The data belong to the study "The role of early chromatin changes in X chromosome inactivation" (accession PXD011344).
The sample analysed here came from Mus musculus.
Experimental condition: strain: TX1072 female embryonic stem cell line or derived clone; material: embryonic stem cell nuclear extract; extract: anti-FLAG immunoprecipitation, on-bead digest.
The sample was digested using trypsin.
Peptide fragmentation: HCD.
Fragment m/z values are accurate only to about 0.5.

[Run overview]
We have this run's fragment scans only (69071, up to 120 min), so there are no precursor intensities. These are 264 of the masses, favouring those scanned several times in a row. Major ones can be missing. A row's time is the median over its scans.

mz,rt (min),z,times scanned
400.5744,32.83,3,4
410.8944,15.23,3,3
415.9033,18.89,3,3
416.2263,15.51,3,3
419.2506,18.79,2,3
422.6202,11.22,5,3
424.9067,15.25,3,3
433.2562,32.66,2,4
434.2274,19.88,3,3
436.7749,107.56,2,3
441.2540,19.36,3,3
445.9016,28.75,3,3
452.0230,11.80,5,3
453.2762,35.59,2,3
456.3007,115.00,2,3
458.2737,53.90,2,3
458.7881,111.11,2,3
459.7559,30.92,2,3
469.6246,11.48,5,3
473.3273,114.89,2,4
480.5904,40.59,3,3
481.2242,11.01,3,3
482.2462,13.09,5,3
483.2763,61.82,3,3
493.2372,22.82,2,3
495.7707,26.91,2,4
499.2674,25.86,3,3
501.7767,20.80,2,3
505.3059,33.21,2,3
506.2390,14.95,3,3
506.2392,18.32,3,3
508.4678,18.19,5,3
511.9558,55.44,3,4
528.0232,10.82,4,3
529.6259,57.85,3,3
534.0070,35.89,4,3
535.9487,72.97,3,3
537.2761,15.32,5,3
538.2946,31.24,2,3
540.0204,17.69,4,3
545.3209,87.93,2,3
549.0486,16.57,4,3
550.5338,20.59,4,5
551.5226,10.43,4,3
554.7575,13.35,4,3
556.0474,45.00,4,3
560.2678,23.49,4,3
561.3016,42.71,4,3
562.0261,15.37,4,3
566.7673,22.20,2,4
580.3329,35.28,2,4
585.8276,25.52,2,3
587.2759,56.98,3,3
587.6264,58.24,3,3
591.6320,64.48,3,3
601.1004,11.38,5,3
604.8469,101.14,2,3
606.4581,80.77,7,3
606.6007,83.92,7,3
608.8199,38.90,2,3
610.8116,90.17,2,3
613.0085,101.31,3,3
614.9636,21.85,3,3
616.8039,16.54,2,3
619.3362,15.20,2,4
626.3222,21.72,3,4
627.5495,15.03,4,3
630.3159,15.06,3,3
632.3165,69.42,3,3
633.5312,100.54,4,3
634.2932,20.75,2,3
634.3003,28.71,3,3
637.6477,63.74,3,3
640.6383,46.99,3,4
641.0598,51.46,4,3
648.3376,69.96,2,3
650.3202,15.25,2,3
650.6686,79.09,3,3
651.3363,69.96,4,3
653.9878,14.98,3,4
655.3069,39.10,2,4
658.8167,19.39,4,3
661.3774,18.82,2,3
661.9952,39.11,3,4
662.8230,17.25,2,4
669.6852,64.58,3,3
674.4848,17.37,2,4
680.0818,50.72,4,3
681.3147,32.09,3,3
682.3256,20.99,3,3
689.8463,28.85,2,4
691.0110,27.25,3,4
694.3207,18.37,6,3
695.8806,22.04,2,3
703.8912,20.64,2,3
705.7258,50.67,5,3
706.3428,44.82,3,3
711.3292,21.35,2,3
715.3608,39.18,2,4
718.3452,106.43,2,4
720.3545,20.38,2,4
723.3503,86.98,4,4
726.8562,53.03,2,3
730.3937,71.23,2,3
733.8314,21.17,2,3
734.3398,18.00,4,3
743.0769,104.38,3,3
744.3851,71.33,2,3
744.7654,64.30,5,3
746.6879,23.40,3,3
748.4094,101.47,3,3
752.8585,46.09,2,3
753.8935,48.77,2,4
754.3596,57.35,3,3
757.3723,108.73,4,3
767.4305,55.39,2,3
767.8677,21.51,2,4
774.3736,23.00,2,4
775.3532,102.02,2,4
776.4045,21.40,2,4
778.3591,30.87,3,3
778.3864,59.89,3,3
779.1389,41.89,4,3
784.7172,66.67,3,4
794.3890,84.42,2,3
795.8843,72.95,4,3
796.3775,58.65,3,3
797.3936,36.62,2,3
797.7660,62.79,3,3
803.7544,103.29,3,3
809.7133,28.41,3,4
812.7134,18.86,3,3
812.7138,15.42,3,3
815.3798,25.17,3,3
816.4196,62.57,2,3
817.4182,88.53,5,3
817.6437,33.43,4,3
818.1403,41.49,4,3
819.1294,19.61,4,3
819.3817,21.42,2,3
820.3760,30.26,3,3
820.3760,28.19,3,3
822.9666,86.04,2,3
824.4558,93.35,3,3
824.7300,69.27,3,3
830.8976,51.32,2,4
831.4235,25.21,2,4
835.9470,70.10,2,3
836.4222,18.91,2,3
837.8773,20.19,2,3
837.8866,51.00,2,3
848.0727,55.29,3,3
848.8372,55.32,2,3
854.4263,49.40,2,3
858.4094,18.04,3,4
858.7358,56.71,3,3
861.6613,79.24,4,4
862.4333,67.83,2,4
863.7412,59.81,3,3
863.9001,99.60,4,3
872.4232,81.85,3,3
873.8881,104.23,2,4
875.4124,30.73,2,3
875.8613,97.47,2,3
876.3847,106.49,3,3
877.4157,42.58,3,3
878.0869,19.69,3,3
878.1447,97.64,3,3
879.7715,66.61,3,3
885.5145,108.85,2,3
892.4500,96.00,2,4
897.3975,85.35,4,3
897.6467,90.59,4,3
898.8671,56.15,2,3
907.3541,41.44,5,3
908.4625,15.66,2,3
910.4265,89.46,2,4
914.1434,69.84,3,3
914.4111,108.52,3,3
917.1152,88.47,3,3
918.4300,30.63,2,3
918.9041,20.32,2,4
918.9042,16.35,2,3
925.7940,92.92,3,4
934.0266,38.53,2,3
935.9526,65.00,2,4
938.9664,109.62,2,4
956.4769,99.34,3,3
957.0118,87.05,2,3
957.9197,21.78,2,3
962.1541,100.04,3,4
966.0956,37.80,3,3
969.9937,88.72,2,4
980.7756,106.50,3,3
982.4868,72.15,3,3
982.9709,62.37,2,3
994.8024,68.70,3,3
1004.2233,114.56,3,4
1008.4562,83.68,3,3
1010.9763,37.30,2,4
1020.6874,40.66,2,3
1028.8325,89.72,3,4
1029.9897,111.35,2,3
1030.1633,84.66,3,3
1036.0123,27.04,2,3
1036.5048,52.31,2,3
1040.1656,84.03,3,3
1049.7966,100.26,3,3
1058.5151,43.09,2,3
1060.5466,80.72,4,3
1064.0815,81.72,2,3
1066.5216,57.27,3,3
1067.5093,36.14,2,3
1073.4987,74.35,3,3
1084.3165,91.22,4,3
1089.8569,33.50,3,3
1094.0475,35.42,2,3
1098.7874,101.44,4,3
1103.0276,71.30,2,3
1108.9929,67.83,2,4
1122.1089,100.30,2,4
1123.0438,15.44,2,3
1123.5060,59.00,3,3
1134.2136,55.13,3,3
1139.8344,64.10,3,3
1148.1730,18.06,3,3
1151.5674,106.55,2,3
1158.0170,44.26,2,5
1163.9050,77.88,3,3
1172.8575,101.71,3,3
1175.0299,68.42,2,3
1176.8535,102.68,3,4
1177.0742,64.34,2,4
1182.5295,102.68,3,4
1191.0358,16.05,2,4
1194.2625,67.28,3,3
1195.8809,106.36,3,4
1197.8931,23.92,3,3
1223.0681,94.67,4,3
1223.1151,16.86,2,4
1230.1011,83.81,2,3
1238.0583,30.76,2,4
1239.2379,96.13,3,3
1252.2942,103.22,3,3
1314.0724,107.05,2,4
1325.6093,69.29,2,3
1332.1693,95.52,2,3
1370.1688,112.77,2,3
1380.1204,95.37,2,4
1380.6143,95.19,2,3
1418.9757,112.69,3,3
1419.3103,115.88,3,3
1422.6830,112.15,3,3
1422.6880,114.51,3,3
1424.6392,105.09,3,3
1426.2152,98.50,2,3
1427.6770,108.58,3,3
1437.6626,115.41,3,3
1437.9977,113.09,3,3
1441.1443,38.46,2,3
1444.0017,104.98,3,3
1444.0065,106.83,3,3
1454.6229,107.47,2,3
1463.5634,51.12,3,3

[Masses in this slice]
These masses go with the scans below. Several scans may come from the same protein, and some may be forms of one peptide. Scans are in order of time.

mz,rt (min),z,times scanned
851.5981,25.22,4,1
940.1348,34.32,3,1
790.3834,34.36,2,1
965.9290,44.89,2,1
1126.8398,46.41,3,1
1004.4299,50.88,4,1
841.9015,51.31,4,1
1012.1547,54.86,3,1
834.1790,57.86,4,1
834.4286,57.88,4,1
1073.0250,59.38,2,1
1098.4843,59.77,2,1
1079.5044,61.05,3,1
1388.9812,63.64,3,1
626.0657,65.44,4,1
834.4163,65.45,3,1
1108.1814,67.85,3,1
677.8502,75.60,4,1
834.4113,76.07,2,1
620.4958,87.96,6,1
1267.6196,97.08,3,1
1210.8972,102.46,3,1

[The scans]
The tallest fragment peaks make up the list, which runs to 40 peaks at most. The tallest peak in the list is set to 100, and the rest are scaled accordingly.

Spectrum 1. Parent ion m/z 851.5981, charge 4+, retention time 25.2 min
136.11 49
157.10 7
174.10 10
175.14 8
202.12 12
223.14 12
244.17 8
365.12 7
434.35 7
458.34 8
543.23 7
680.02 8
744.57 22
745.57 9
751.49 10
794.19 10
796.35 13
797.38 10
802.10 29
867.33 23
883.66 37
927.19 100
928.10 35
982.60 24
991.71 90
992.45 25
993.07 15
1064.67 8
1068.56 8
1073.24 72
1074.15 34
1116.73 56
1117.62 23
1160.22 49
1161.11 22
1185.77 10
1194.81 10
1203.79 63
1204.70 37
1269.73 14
Fragment ions:
927.19  y15++
991.71  y16++
1073.24  y17++
1203.79  y20++
1116.73  y18++
136.11  immonium Y
1160.22  y19++
883.66  y14++
802.10  y13++
982.60  y16-H2O++
867.33  b8
744.57  y12++
796.35  b7
202.12  b2
174.10  a2
1194.81  y20-H2O++
244.17  y2
680.02  y11++
543.23  b10++
434.35  b8++
365.12  b3
Likeliest peptide: NSYNDSDAMSSSYESYDEEEEEEKGRQPK - firm, 99%
Protein: Actin filament-associated protein 1-like 1 (Afap1l1, Q8BZI0)

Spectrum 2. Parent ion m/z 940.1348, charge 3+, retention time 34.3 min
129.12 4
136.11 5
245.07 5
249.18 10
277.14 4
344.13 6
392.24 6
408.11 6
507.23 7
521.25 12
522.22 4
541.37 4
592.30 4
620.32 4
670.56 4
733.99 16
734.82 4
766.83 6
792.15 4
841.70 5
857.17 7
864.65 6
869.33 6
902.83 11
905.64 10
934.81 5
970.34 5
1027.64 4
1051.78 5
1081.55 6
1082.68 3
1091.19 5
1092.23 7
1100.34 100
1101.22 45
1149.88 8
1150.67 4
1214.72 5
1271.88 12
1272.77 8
Fragment ions:
1100.34  y19++
733.99  y19+++
1271.88  y22++
521.25  b4
902.83  y23+++
249.18  a2
905.64  y16++
1149.88  y20++
392.24  b3
869.33  b14++
1081.55  y10
970.34  y17++
841.70  y15++
136.11  immonium Y
1091.19  y19-H2O++
670.56  y12++
592.30  a5
129.12  y1-H2O
277.14  b2
620.32  b5
522.22  b4 isotope
541.37  y10++
1082.68  y10 isotope
Likeliest peptide: IYDEVPYEKVQDEEPQRPTGAQVK - good, 90%
Protein: Actin filament-associated protein 1-like 1 (Afap1l1, Q8BZI0)

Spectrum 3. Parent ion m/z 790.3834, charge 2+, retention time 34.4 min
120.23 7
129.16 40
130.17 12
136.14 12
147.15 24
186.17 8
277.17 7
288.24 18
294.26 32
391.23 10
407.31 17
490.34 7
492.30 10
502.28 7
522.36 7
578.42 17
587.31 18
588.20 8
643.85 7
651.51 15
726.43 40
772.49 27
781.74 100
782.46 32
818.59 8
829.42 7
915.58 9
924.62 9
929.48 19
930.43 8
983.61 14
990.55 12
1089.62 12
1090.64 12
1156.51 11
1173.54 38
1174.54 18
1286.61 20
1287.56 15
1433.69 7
Fragment ions:
781.74  precursor-H2O++
129.16  y1-H2O
726.43  y12++
1173.54  b10
294.26  y2
147.15  y1
1286.61  b11
929.48  b8
1174.54  b10 isotope
587.31  b10++
578.42  b10-H2O++
407.31  y3
1287.56  b11 isotope
651.51  y5
1156.51  b10-NH3
930.43  b8 isotope
120.23  immonium F
522.36  y4
277.17  y2-NH3
643.85  b11++
Likeliest peptide: QEAERLSDEDLFK - firm, 99%
Protein: Dedicator of cytokinesis protein 6 (Dock6, Q8VDR9)

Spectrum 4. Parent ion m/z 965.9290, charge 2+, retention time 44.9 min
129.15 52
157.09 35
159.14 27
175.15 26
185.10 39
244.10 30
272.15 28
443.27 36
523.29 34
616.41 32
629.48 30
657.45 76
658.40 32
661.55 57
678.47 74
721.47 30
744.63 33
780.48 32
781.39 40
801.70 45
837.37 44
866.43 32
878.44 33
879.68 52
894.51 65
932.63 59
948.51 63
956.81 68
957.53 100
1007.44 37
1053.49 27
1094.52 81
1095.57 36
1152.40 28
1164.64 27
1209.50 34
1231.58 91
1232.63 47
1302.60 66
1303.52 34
Fragment ions:
1231.58  y11
1094.52  y10
956.81  precursor-H2O++
1302.60  y12
1232.63  y11 isotope
837.37  b8
1007.44  y9
443.27  b5
1095.57  y10 isotope
157.09  y1-H2O
1303.52  y12 isotope
878.44  y8
780.48  y14++
616.41  y11++
244.10  b3
629.48  b12++ or b6
272.15  y2
1053.49  b10
159.14  immonium W
175.15  y1
Likeliest peptide: GDAQAWAHSEFGAEAMPR - firm, 99%
Protein: G-protein coupled receptor-associated sorting protein 2 (Gprasp2, Q8BUY8)

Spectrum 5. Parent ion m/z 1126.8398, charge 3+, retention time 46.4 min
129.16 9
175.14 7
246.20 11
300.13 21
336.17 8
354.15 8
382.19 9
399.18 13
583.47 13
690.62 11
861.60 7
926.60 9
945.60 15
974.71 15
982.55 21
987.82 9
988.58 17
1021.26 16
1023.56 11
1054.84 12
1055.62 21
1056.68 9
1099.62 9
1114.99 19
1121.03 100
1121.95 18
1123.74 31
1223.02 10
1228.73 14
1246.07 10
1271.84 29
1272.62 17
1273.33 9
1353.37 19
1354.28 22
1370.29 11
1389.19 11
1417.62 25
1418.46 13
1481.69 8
Fragment ions:
1271.84  y22++
1417.62  y25++
300.13  b3-H2O
1353.37  y23++
1021.26  y27+++
945.60  y25+++
1228.73  y21++
399.18  b4-H2O
1054.84  y28+++
246.20  y2
1389.19  y24++
926.60  y16++ or y24+++
1481.69  y26++
861.60  y15++
175.14  y1
Likeliest peptide: ESTVQGAYSSEEMKEGGIDVDTFQ[Deamidated]EREEAR - tentative, 60%
Protein: General transcription factor IIE subunit 1 (Gtf2e1, Q9D0D5), if the peptide is right

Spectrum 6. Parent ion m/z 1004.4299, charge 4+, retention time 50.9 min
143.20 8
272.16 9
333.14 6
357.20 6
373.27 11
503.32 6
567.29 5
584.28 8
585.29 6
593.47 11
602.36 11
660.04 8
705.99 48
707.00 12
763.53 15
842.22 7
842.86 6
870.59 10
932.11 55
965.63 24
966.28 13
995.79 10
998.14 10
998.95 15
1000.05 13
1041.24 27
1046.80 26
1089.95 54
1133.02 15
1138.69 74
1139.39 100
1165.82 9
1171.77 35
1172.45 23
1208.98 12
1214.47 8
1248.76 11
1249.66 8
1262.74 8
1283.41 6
Fragment ions:
1138.69  b21++ or y31+++
932.11  y26+++
1089.95  y30+++
705.99  y13++
1171.77  y32+++
1041.24  y19++
1046.80  y29+++
965.63  y27+++
763.53  y14++
1248.76  y34+++ or b35+++
593.47  y11++
602.36  b6
373.27  y3
870.59  y16++
272.16  y2 or b3
1262.74  y23++
143.20  a2
584.28  b6-H2O
1214.47  y33+++
842.22  y23+++
503.32  b5
357.20  b4-H2O
Likeliest peptide: GLTCQVFEQDTPGDERTGPEDVDDPQHCSGSPEDTPR - good, 90%
Protein: Dedicator of cytokinesis protein 6 (Dock6, Q8VDR9)

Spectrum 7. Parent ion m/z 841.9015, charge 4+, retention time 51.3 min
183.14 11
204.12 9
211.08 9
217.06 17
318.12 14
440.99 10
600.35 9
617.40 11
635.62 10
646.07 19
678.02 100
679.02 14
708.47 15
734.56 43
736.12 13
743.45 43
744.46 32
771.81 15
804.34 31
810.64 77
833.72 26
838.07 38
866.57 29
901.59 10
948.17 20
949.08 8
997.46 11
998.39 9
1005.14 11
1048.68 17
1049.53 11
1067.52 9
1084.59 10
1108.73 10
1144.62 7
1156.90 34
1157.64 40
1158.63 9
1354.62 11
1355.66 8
Fragment ions:
743.45  y7
804.34  y22+++
866.57  y16++
948.17  y17++
1048.68  y19++
708.47  y13++
736.12  b13++
1005.14  y18++
440.99  y8++
635.62  b11++
1067.52  b19-H2O++
Likeliest peptide: KERPISMINEASNYNMASDYAVHPMSPVGR - good, 90%
Protein: Pleckstrin homology domain containing, family A member 5 (Plekha5, E9Q6H8)

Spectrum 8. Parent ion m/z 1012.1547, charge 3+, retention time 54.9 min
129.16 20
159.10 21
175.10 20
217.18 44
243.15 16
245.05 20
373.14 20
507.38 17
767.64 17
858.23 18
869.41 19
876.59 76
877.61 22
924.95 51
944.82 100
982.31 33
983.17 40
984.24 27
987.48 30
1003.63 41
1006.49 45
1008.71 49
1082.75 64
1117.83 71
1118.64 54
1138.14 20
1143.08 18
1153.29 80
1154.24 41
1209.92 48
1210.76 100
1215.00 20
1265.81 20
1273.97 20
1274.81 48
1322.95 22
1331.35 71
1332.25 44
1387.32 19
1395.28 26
Fragment ions:
944.82  y17++
1210.76  y22++
1153.29  y21++
1117.83  y20++
1331.35  y24++
1082.75  y19++
1008.71  y18++
1274.81  y23++
1006.49  precursor-H2O+++
217.18  a2
175.10  y1
373.14  b3
245.05  b2
507.38  y10++ or y4-H2O
Likeliest peptide: MIQNQNAAFQPNQYQ[Deamidated]MLGGPGGYPPRR - speculative, 20%; else MIQNQNAAFQPN[Deamidated]QYQMLGGPGGYPPRR - speculative, 20%; else MIQNQNAAFQPNQ[Deamidated]YQMLGGPGGYPPRR - speculative, 20%; else MIQNQNAAFQ[Deamidated]PNQYQMLGGPGGYPPRR - speculative, 10%
The peaks do not settle the modification site.
Protein: 5'-3' exoribonuclease 2 (Xrn2, Q9DBR1), if the peptide is right

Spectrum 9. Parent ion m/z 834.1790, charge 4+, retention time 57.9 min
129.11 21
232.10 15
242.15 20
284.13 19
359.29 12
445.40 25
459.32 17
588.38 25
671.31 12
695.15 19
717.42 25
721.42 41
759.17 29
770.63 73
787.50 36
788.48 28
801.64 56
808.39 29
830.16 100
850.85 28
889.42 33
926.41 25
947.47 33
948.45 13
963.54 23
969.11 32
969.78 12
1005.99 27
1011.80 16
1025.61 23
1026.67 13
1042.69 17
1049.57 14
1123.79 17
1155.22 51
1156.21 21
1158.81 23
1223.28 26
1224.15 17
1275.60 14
Fragment ions:
770.63  y21+++
1155.22  y21++
889.42  y8
969.11  y26+++ or y18-H2O++
808.39  y22+++
759.17  y14++
788.48  y7
850.85  y23+++
1223.28  b22++
926.41  y25+++
717.42  y6
445.40  y8++
588.38  y5
1158.81  b21++
1025.61  b9
695.15  y13++
284.13  b3-H2O
1042.69  y19++
459.32  y4
1011.80  y27+++
232.10  y2
1049.57  y28+++
1275.60  y12
1026.67  b9 isotope
671.31  b6
359.29  y6++
Likeliest peptide: STLQQLLKLPQEEGDHQIADAETAEEVKGR - firm, 99%
Protein: Condensin complex subunit 1 (Ncapd2, Q8K2Z4)

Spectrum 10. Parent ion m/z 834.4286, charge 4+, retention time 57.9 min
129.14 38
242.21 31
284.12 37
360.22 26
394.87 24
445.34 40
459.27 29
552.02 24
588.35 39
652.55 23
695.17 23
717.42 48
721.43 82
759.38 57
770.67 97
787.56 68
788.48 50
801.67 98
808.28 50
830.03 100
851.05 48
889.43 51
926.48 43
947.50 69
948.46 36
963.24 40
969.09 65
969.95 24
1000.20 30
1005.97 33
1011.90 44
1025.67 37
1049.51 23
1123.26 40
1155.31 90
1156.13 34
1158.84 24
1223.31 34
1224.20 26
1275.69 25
Fragment ions:
830.03  precursor-H2O++++
770.67  y21+++
1155.31  y21++
969.09  y26+++ or y18-H2O++
889.43  y8
808.28  y22+++
788.48  y7
851.05  y23+++
717.42  y6
1011.90  y27+++
926.48  y25+++
1123.26  b20++
445.34  y8++
588.35  y5
1025.67  b9
1223.31  b22++
459.27  y4
360.22  y3
1275.69  y12
394.87  y7++
552.02  y15+++
1158.84  b21++
652.55  y18+++
1049.51  y28+++
695.17  y13++
Likeliest peptide: STLQQLLKLPQEEGDHQIADAETAEEVKGR selected as M+1 - good, 85%
Protein: Condensin complex subunit 1 (Ncapd2, Q8K2Z4)

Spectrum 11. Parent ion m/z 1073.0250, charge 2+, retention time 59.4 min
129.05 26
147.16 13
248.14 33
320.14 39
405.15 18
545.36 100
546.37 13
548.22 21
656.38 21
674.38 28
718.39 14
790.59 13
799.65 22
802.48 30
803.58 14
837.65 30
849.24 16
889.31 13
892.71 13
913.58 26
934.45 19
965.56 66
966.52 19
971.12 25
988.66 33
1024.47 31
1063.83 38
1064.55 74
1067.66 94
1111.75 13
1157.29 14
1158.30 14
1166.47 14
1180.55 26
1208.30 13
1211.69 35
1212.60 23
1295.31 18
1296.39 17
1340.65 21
Fragment ions:
545.36  y5
965.56  y8
320.14  b3
1063.83  precursor-H2O++
1211.69  y10
248.14  y2
802.48  y7
674.38  y6
129.05  y1-H2O
1180.55  b10
913.58  y15++
971.12  y16++
1212.60  y10 isotope
799.65  y13++
548.22  b5
656.38  y6-H2O
1340.65  y11
934.45  b8
966.52  y8 isotope
405.15  a4
803.58  y7 isotope
147.16  y1
790.59  y13-H2O++
546.37  y5 isotope
Likeliest peptide: FGDLDEQEFVYKEPSITK - firm, 99%
Protein: Dedicator of cytokinesis protein 6 (Dock6, Q8VDR9)

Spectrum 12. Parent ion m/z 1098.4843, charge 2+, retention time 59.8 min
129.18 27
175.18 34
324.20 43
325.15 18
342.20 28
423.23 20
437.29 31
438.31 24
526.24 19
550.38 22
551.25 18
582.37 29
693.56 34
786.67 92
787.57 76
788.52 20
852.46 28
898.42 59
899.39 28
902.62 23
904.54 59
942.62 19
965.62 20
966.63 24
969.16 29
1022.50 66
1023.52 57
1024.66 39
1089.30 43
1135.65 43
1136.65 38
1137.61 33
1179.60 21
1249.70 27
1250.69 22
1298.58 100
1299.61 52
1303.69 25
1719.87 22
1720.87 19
Fragment ions:
1298.58  y10
898.42  b7
904.54  y14++
1299.61  y10 isotope
1089.30  precursor-H2O++
175.18  y1
582.37  y4
969.16  y15++
899.39  b7 isotope
526.24  b4
Likeliest peptide: MKEHQEDPEMLMDLMYR - good, 90%
Protein: Dedicator of cytokinesis protein 6 (Dock6, Q8VDR9)

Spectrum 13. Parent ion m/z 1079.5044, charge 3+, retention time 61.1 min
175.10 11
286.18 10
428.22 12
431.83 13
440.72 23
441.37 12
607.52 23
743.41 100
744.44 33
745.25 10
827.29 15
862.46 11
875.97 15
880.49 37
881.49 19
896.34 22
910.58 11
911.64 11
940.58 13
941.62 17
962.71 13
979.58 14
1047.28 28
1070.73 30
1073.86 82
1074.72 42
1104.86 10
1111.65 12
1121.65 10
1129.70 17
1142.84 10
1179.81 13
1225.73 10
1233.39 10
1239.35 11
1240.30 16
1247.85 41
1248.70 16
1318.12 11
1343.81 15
Fragment ions:
743.41  y7
1073.86  precursor-H2O+++
1247.85  b22++
880.49  y8
744.44  y7 isotope
1070.73  b9
440.72  y8++
607.52  y11++
881.49  y8 isotope
1129.70  b20++
941.62  b8
827.29  b7
875.97  b15++
979.58  y9
428.22  y4
911.64  b16++
175.10  y1
862.46  y8-H2O
286.18  b2
Likeliest peptide: ERPISMINEASNYNMASDYAVHPMSPVGR - good, 90%
Protein: Pleckstrin homology domain containing, family A member 5 (Plekha5, E9Q6H8)

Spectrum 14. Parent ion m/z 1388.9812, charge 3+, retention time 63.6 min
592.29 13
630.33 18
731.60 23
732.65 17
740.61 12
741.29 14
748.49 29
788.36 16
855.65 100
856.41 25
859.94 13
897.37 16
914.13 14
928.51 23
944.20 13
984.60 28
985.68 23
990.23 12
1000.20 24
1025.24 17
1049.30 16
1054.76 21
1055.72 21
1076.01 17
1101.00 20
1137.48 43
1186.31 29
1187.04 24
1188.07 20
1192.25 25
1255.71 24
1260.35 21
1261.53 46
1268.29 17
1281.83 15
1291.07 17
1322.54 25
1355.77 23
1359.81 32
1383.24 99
Fragment ions:
1137.48  y10
748.49  y13++
1255.71  y22++
928.51  y16++
630.33  y6
1049.30  b18++
Likeliest peptide: EAWTNKGPSYEDLYTQNVVINMDDQDDVHRPSLEGK selected as M+1 - tentative, 55%
Protein: General transcription factor IIE subunit 1 (Gtf2e1, Q9D0D5), if the peptide is right

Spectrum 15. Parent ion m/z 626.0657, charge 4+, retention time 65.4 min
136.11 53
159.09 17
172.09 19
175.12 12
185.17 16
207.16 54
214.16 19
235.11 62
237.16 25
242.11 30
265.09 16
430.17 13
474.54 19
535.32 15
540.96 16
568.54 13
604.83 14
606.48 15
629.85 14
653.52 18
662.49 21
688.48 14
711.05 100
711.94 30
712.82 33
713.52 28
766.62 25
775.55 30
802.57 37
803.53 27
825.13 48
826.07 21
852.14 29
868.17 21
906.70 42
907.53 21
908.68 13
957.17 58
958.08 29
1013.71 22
Fragment ions:
711.05  y11++
235.11  b2
957.17  y15++
207.16  a2
136.11  immonium Y
825.13  y13++
906.70  y14++
775.55  y12++
1013.71  y16++
662.49  y10++
474.54  y11+++
653.52  y10-H2O++
604.83  y14+++
175.12  y1
Likeliest peptide: AYIQITYVEPHFDTYELKDR - good, 90%
Protein: Dedicator of cytokinesis protein 6 (Dock6, Q8VDR9)

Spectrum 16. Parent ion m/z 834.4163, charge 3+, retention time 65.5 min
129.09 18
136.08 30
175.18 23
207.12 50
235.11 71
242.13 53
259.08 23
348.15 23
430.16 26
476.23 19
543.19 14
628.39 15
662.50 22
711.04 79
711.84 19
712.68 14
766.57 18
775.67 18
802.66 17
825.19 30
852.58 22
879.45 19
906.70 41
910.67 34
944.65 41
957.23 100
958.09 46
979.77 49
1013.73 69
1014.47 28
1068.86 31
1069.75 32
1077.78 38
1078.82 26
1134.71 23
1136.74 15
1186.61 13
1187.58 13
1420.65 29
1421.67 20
Same neutral mass as scan 15, in a different charge state and at about the same time. Shared peaks include scan 15's y1, y10++, y11++, y12++, y13++, y14++, y15++ and y16++.
Fragment ions:
957.23  y15++
711.04  y11++
235.11  b2
1013.73  y16++
207.12  a2
906.70  y14++
1077.78  y17++
825.19  y13++
136.08  immonium Y
1420.65  y11
348.15  b3
175.18  y1
662.50  y10++
1421.67  y11 isotope
476.23  b4
775.67  y12++
766.57  y12-H2O++
1186.61  y9
Likeliest peptide: AYIQITYVEPHFDTYELKDR - firm, 99%
Protein: Dedicator of cytokinesis protein 6 (Dock6, Q8VDR9)

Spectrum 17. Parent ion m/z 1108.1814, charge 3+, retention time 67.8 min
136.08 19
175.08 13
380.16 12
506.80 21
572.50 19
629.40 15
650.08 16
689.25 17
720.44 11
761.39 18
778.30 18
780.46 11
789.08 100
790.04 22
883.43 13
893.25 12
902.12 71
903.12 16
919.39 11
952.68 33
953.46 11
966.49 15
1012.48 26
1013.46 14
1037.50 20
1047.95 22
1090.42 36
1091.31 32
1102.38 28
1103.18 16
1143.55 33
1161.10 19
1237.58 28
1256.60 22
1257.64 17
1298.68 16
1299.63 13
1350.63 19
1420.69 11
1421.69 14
Fragment ions:
789.08  y14++
902.12  y16++
1090.42  y19++
1143.55  b9
952.68  y17++
1102.38  precursor-H2O+++
1012.48  b8
1256.60  b10
506.80  b8++
136.08  immonium Y
572.50  b9++
761.39  y6
1257.64  b10 isotope
1013.46  b8 isotope
175.08  y1
883.43  b7
720.44  b6
Likeliest peptide: RSESIFYEMLYTPEPNGMASEEVTEKER - good, 90%
Protein: a variant or close relative of Pleckstrin homology domain containing, family A member 5 (Plekha5, E9Q6H8)

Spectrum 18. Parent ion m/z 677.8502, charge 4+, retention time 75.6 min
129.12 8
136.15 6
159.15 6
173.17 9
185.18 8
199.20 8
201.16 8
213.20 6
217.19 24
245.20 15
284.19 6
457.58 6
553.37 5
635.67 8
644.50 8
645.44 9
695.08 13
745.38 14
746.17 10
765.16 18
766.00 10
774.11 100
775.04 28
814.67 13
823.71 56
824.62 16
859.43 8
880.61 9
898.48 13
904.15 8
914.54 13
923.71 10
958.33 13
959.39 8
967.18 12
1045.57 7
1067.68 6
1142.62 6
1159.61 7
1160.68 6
Fragment ions:
774.11  y13++
823.71  y14++
217.19  a2
245.20  b2
745.38  y12++
814.67  y14-H2O++
914.54  y16-H2O++
958.33  y17-H2O++ or y17-NH3++
898.48  y7
695.08  y11++
967.18  y17++
923.71  y16++
645.44  b6-H2O or y17+++
644.50  y10++
129.12  y1-H2O
1159.61  y9
1160.68  y9 isotope
1142.62  y9-NH3
553.37  y4
Likeliest peptide: MLVTMSLSSLVGTTQNFSEEHLRK - firm, 99%
Protein: Dedicator of cytokinesis protein 6 (Dock6, Q8VDR9)

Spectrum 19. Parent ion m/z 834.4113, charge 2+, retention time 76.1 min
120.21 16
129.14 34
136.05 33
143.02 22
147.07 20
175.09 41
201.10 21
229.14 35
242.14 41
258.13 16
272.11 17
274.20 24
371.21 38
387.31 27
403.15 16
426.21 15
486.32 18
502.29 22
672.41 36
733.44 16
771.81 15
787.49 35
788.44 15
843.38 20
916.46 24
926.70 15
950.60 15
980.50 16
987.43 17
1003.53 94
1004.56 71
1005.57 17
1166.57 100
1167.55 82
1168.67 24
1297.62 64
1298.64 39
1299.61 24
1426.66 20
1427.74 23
Fragment ions:
1166.57  y9
1003.53  y8
1167.55  y9 isotope
1004.56  y8 isotope
1297.62  y10
175.09  y1
242.14  b3
1298.64  y10 isotope
371.21  b4
672.41  y5
787.49  y6
136.05  immonium Y
387.31  y3
274.20  y2
916.46  y7
502.29  b5 or y8++
143.02  b2
1426.66  y11
486.32  y4
788.44  y6 isotope
Likeliest peptide: AAVEMYSEDWVIVR - firm, 99%
Protein: Dedicator of cytokinesis protein 6 (Dock6, Q8VDR9)

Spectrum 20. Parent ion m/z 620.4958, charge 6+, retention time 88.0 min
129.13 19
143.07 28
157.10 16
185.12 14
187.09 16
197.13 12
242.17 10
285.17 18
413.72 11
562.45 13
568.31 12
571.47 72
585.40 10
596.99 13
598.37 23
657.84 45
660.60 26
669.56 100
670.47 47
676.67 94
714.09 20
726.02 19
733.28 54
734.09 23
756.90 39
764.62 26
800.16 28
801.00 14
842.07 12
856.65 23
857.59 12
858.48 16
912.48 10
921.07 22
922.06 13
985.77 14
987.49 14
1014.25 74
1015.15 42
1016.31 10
Fragment ions:
669.56  b11++
676.67  y17+++
1014.25  y17++
571.47  b9++
733.28  y19+++
657.84  y16+++
756.90  y20+++
800.16  y13++
143.07  b2++
764.62  y12++
856.65  y14++
598.37  y5-H2O
921.07  y15++
726.02  b12++
285.17  b2
858.48  y7
157.10  y1-H2O
985.77  y16++
987.49  y8
Likeliest peptide: QRPQWKDSDPVLAGIGEEIAHFQKELEELKAR - good, 90%
Protein: Nuclear pore complex protein Nup214 (Nup214, Q80U93)

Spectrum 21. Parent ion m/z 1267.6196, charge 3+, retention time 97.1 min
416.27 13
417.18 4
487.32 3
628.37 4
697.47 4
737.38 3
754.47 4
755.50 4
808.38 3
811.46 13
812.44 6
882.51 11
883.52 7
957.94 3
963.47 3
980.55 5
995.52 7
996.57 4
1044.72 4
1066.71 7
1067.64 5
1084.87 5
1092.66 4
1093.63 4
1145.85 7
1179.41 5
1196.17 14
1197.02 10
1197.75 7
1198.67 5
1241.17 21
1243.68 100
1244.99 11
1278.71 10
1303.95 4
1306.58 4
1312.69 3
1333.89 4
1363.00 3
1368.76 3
Fragment ions:
811.46  y9
416.27  y4
882.51  y10
1278.71  a12
1066.71  y12
883.52  y10 isotope
995.52  y11
1197.75  y13
812.44  y9 isotope
1198.67  y13 isotope
1067.64  y12 isotope
754.47  y8
1306.58  b12
417.18  y4 isotope
697.47  y7
628.37  b6-H2O
996.57  y11 isotope
1312.69  y28++
487.32  y5
Likeliest peptide: SRLASMLDSDTEGEGDIGSTINPSVAMAIAGGPLAPGSR - good, 90%
Protein: Dedicator of cytokinesis protein 6 (Dock6, Q8VDR9)

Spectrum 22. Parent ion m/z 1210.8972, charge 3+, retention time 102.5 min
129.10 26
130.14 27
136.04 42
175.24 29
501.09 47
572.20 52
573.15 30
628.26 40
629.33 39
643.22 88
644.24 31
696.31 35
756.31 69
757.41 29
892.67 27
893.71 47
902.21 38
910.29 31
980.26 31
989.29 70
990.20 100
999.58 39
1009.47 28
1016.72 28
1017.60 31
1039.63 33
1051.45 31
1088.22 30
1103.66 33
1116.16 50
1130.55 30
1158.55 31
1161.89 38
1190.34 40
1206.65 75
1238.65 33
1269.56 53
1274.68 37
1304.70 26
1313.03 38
Fragment ions:
990.20  y17++
1269.56  y22++
136.04  immonium Y
628.26  y16+++
1161.89  y20++
1313.03  y23++
1039.63  y18++
1088.22  b20++
175.24  y1
1016.72  y8
Likeliest peptide: ALSEDLQTFSSEDEVPCCGYLNVLVNQGWKER selected as M+1 - tentative, 55%; else ALSEDLQ[Deamidated]TFSSEDEVPCCGYLNVLVNQGWKER - speculative, 20%; else ALSEDLQTFSSEDEVPCCGYLNVLVN[Deamidated]QGWKER - speculative, 10%
Deamidation and a 13C precursor both add about 1 Da.
Protein: Actin filament-associated protein 1-like 1 (Afap1l1, Q8BZI0)

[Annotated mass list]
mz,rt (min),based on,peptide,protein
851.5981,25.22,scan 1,NSYNDSDAMSSSYESYDEEEEEEKGRQPK,Afap1l1
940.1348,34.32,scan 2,IYDEVPYEKVQDEEPQRPTGAQVK,Afap1l1
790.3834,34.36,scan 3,QEAERLSDEDLFK,Dock6
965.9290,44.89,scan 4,GDAQAWAHSEFGAEAMPR,Gprasp2
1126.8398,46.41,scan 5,ESTVQGAYSSEEMKEGGIDVDTFQ[Deamidated]EREEAR (uncertain),"Gtf2e1, if the peptide is right"
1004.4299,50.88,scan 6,GLTCQVFEQDTPGDERTGPEDVDDPQHCSGSPEDTPR,Dock6
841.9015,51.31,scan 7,KERPISMINEASNYNMASDYAVHPMSPVGR,Plekha5
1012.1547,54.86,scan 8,MIQNQNAAFQPNQYQ[Deamidated]MLGGPGGYPPRR (only a guess),"Xrn2, if the peptide is right"
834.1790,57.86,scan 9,STLQQLLKLPQEEGDHQIADAETAEEVKGR,Ncapd2
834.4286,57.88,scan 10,STLQQLLKLPQEEGDHQIADAETAEEVKGR selected as M+1,Ncapd2
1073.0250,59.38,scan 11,FGDLDEQEFVYKEPSITK,Dock6
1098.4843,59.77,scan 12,MKEHQEDPEMLMDLMYR,Dock6
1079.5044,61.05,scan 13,ERPISMINEASNYNMASDYAVHPMSPVGR,Plekha5
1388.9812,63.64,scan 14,EAWTNKGPSYEDLYTQNVVINMDDQDDVHRPSLEGK selected as M+1 (uncertain),"Gtf2e1, if the peptide is right"
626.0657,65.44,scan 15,AYIQITYVEPHFDTYELKDR,Dock6
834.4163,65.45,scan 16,AYIQITYVEPHFDTYELKDR,Dock6
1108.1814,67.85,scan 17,RSESIFYEMLYTPEPNGMASEEVTEKER,a variant or close relative of Plekha5
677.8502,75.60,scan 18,MLVTMSLSSLVGTTQNFSEEHLRK,Dock6
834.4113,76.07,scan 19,AAVEMYSEDWVIVR,Dock6
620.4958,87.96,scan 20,QRPQWKDSDPVLAGIGEEIAHFQKELEELKAR,Nup214
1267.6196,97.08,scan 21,SRLASMLDSDTEGEGDIGSTINPSVAMAIAGGPLAPGSR,Dock6
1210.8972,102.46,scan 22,ALSEDLQTFSSEDEVPCCGYLNVLVNQGWKER selected as M+1 (uncertain),Afap1l1

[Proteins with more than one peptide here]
- Scans 1, 2 and 22: 3 peptides of Actin filament-associated protein 1-like 1 (Afap1l1, Q8BZI0). These scans cover residues 177-205, 405-436 and 556-579 of its 768 residues.
- Scans 3, 6, 11, 12, 15, 16, 18, 19 and 21: 8 peptides of Dedicator of cytokinesis protein 6 (Dock6, Q8VDR9). These scans cover residues 111-124, 148-184, 460-472, 1223-1261, 1537-1560, 1601-1617, 1794-1811 and 1851-1870 of its 2080 residues.
- Scans 7, 13 and 17: 3 peptides of Pleckstrin homology domain containing, family A member 5 (Plekha5, E9Q6H8) or of its close relatives.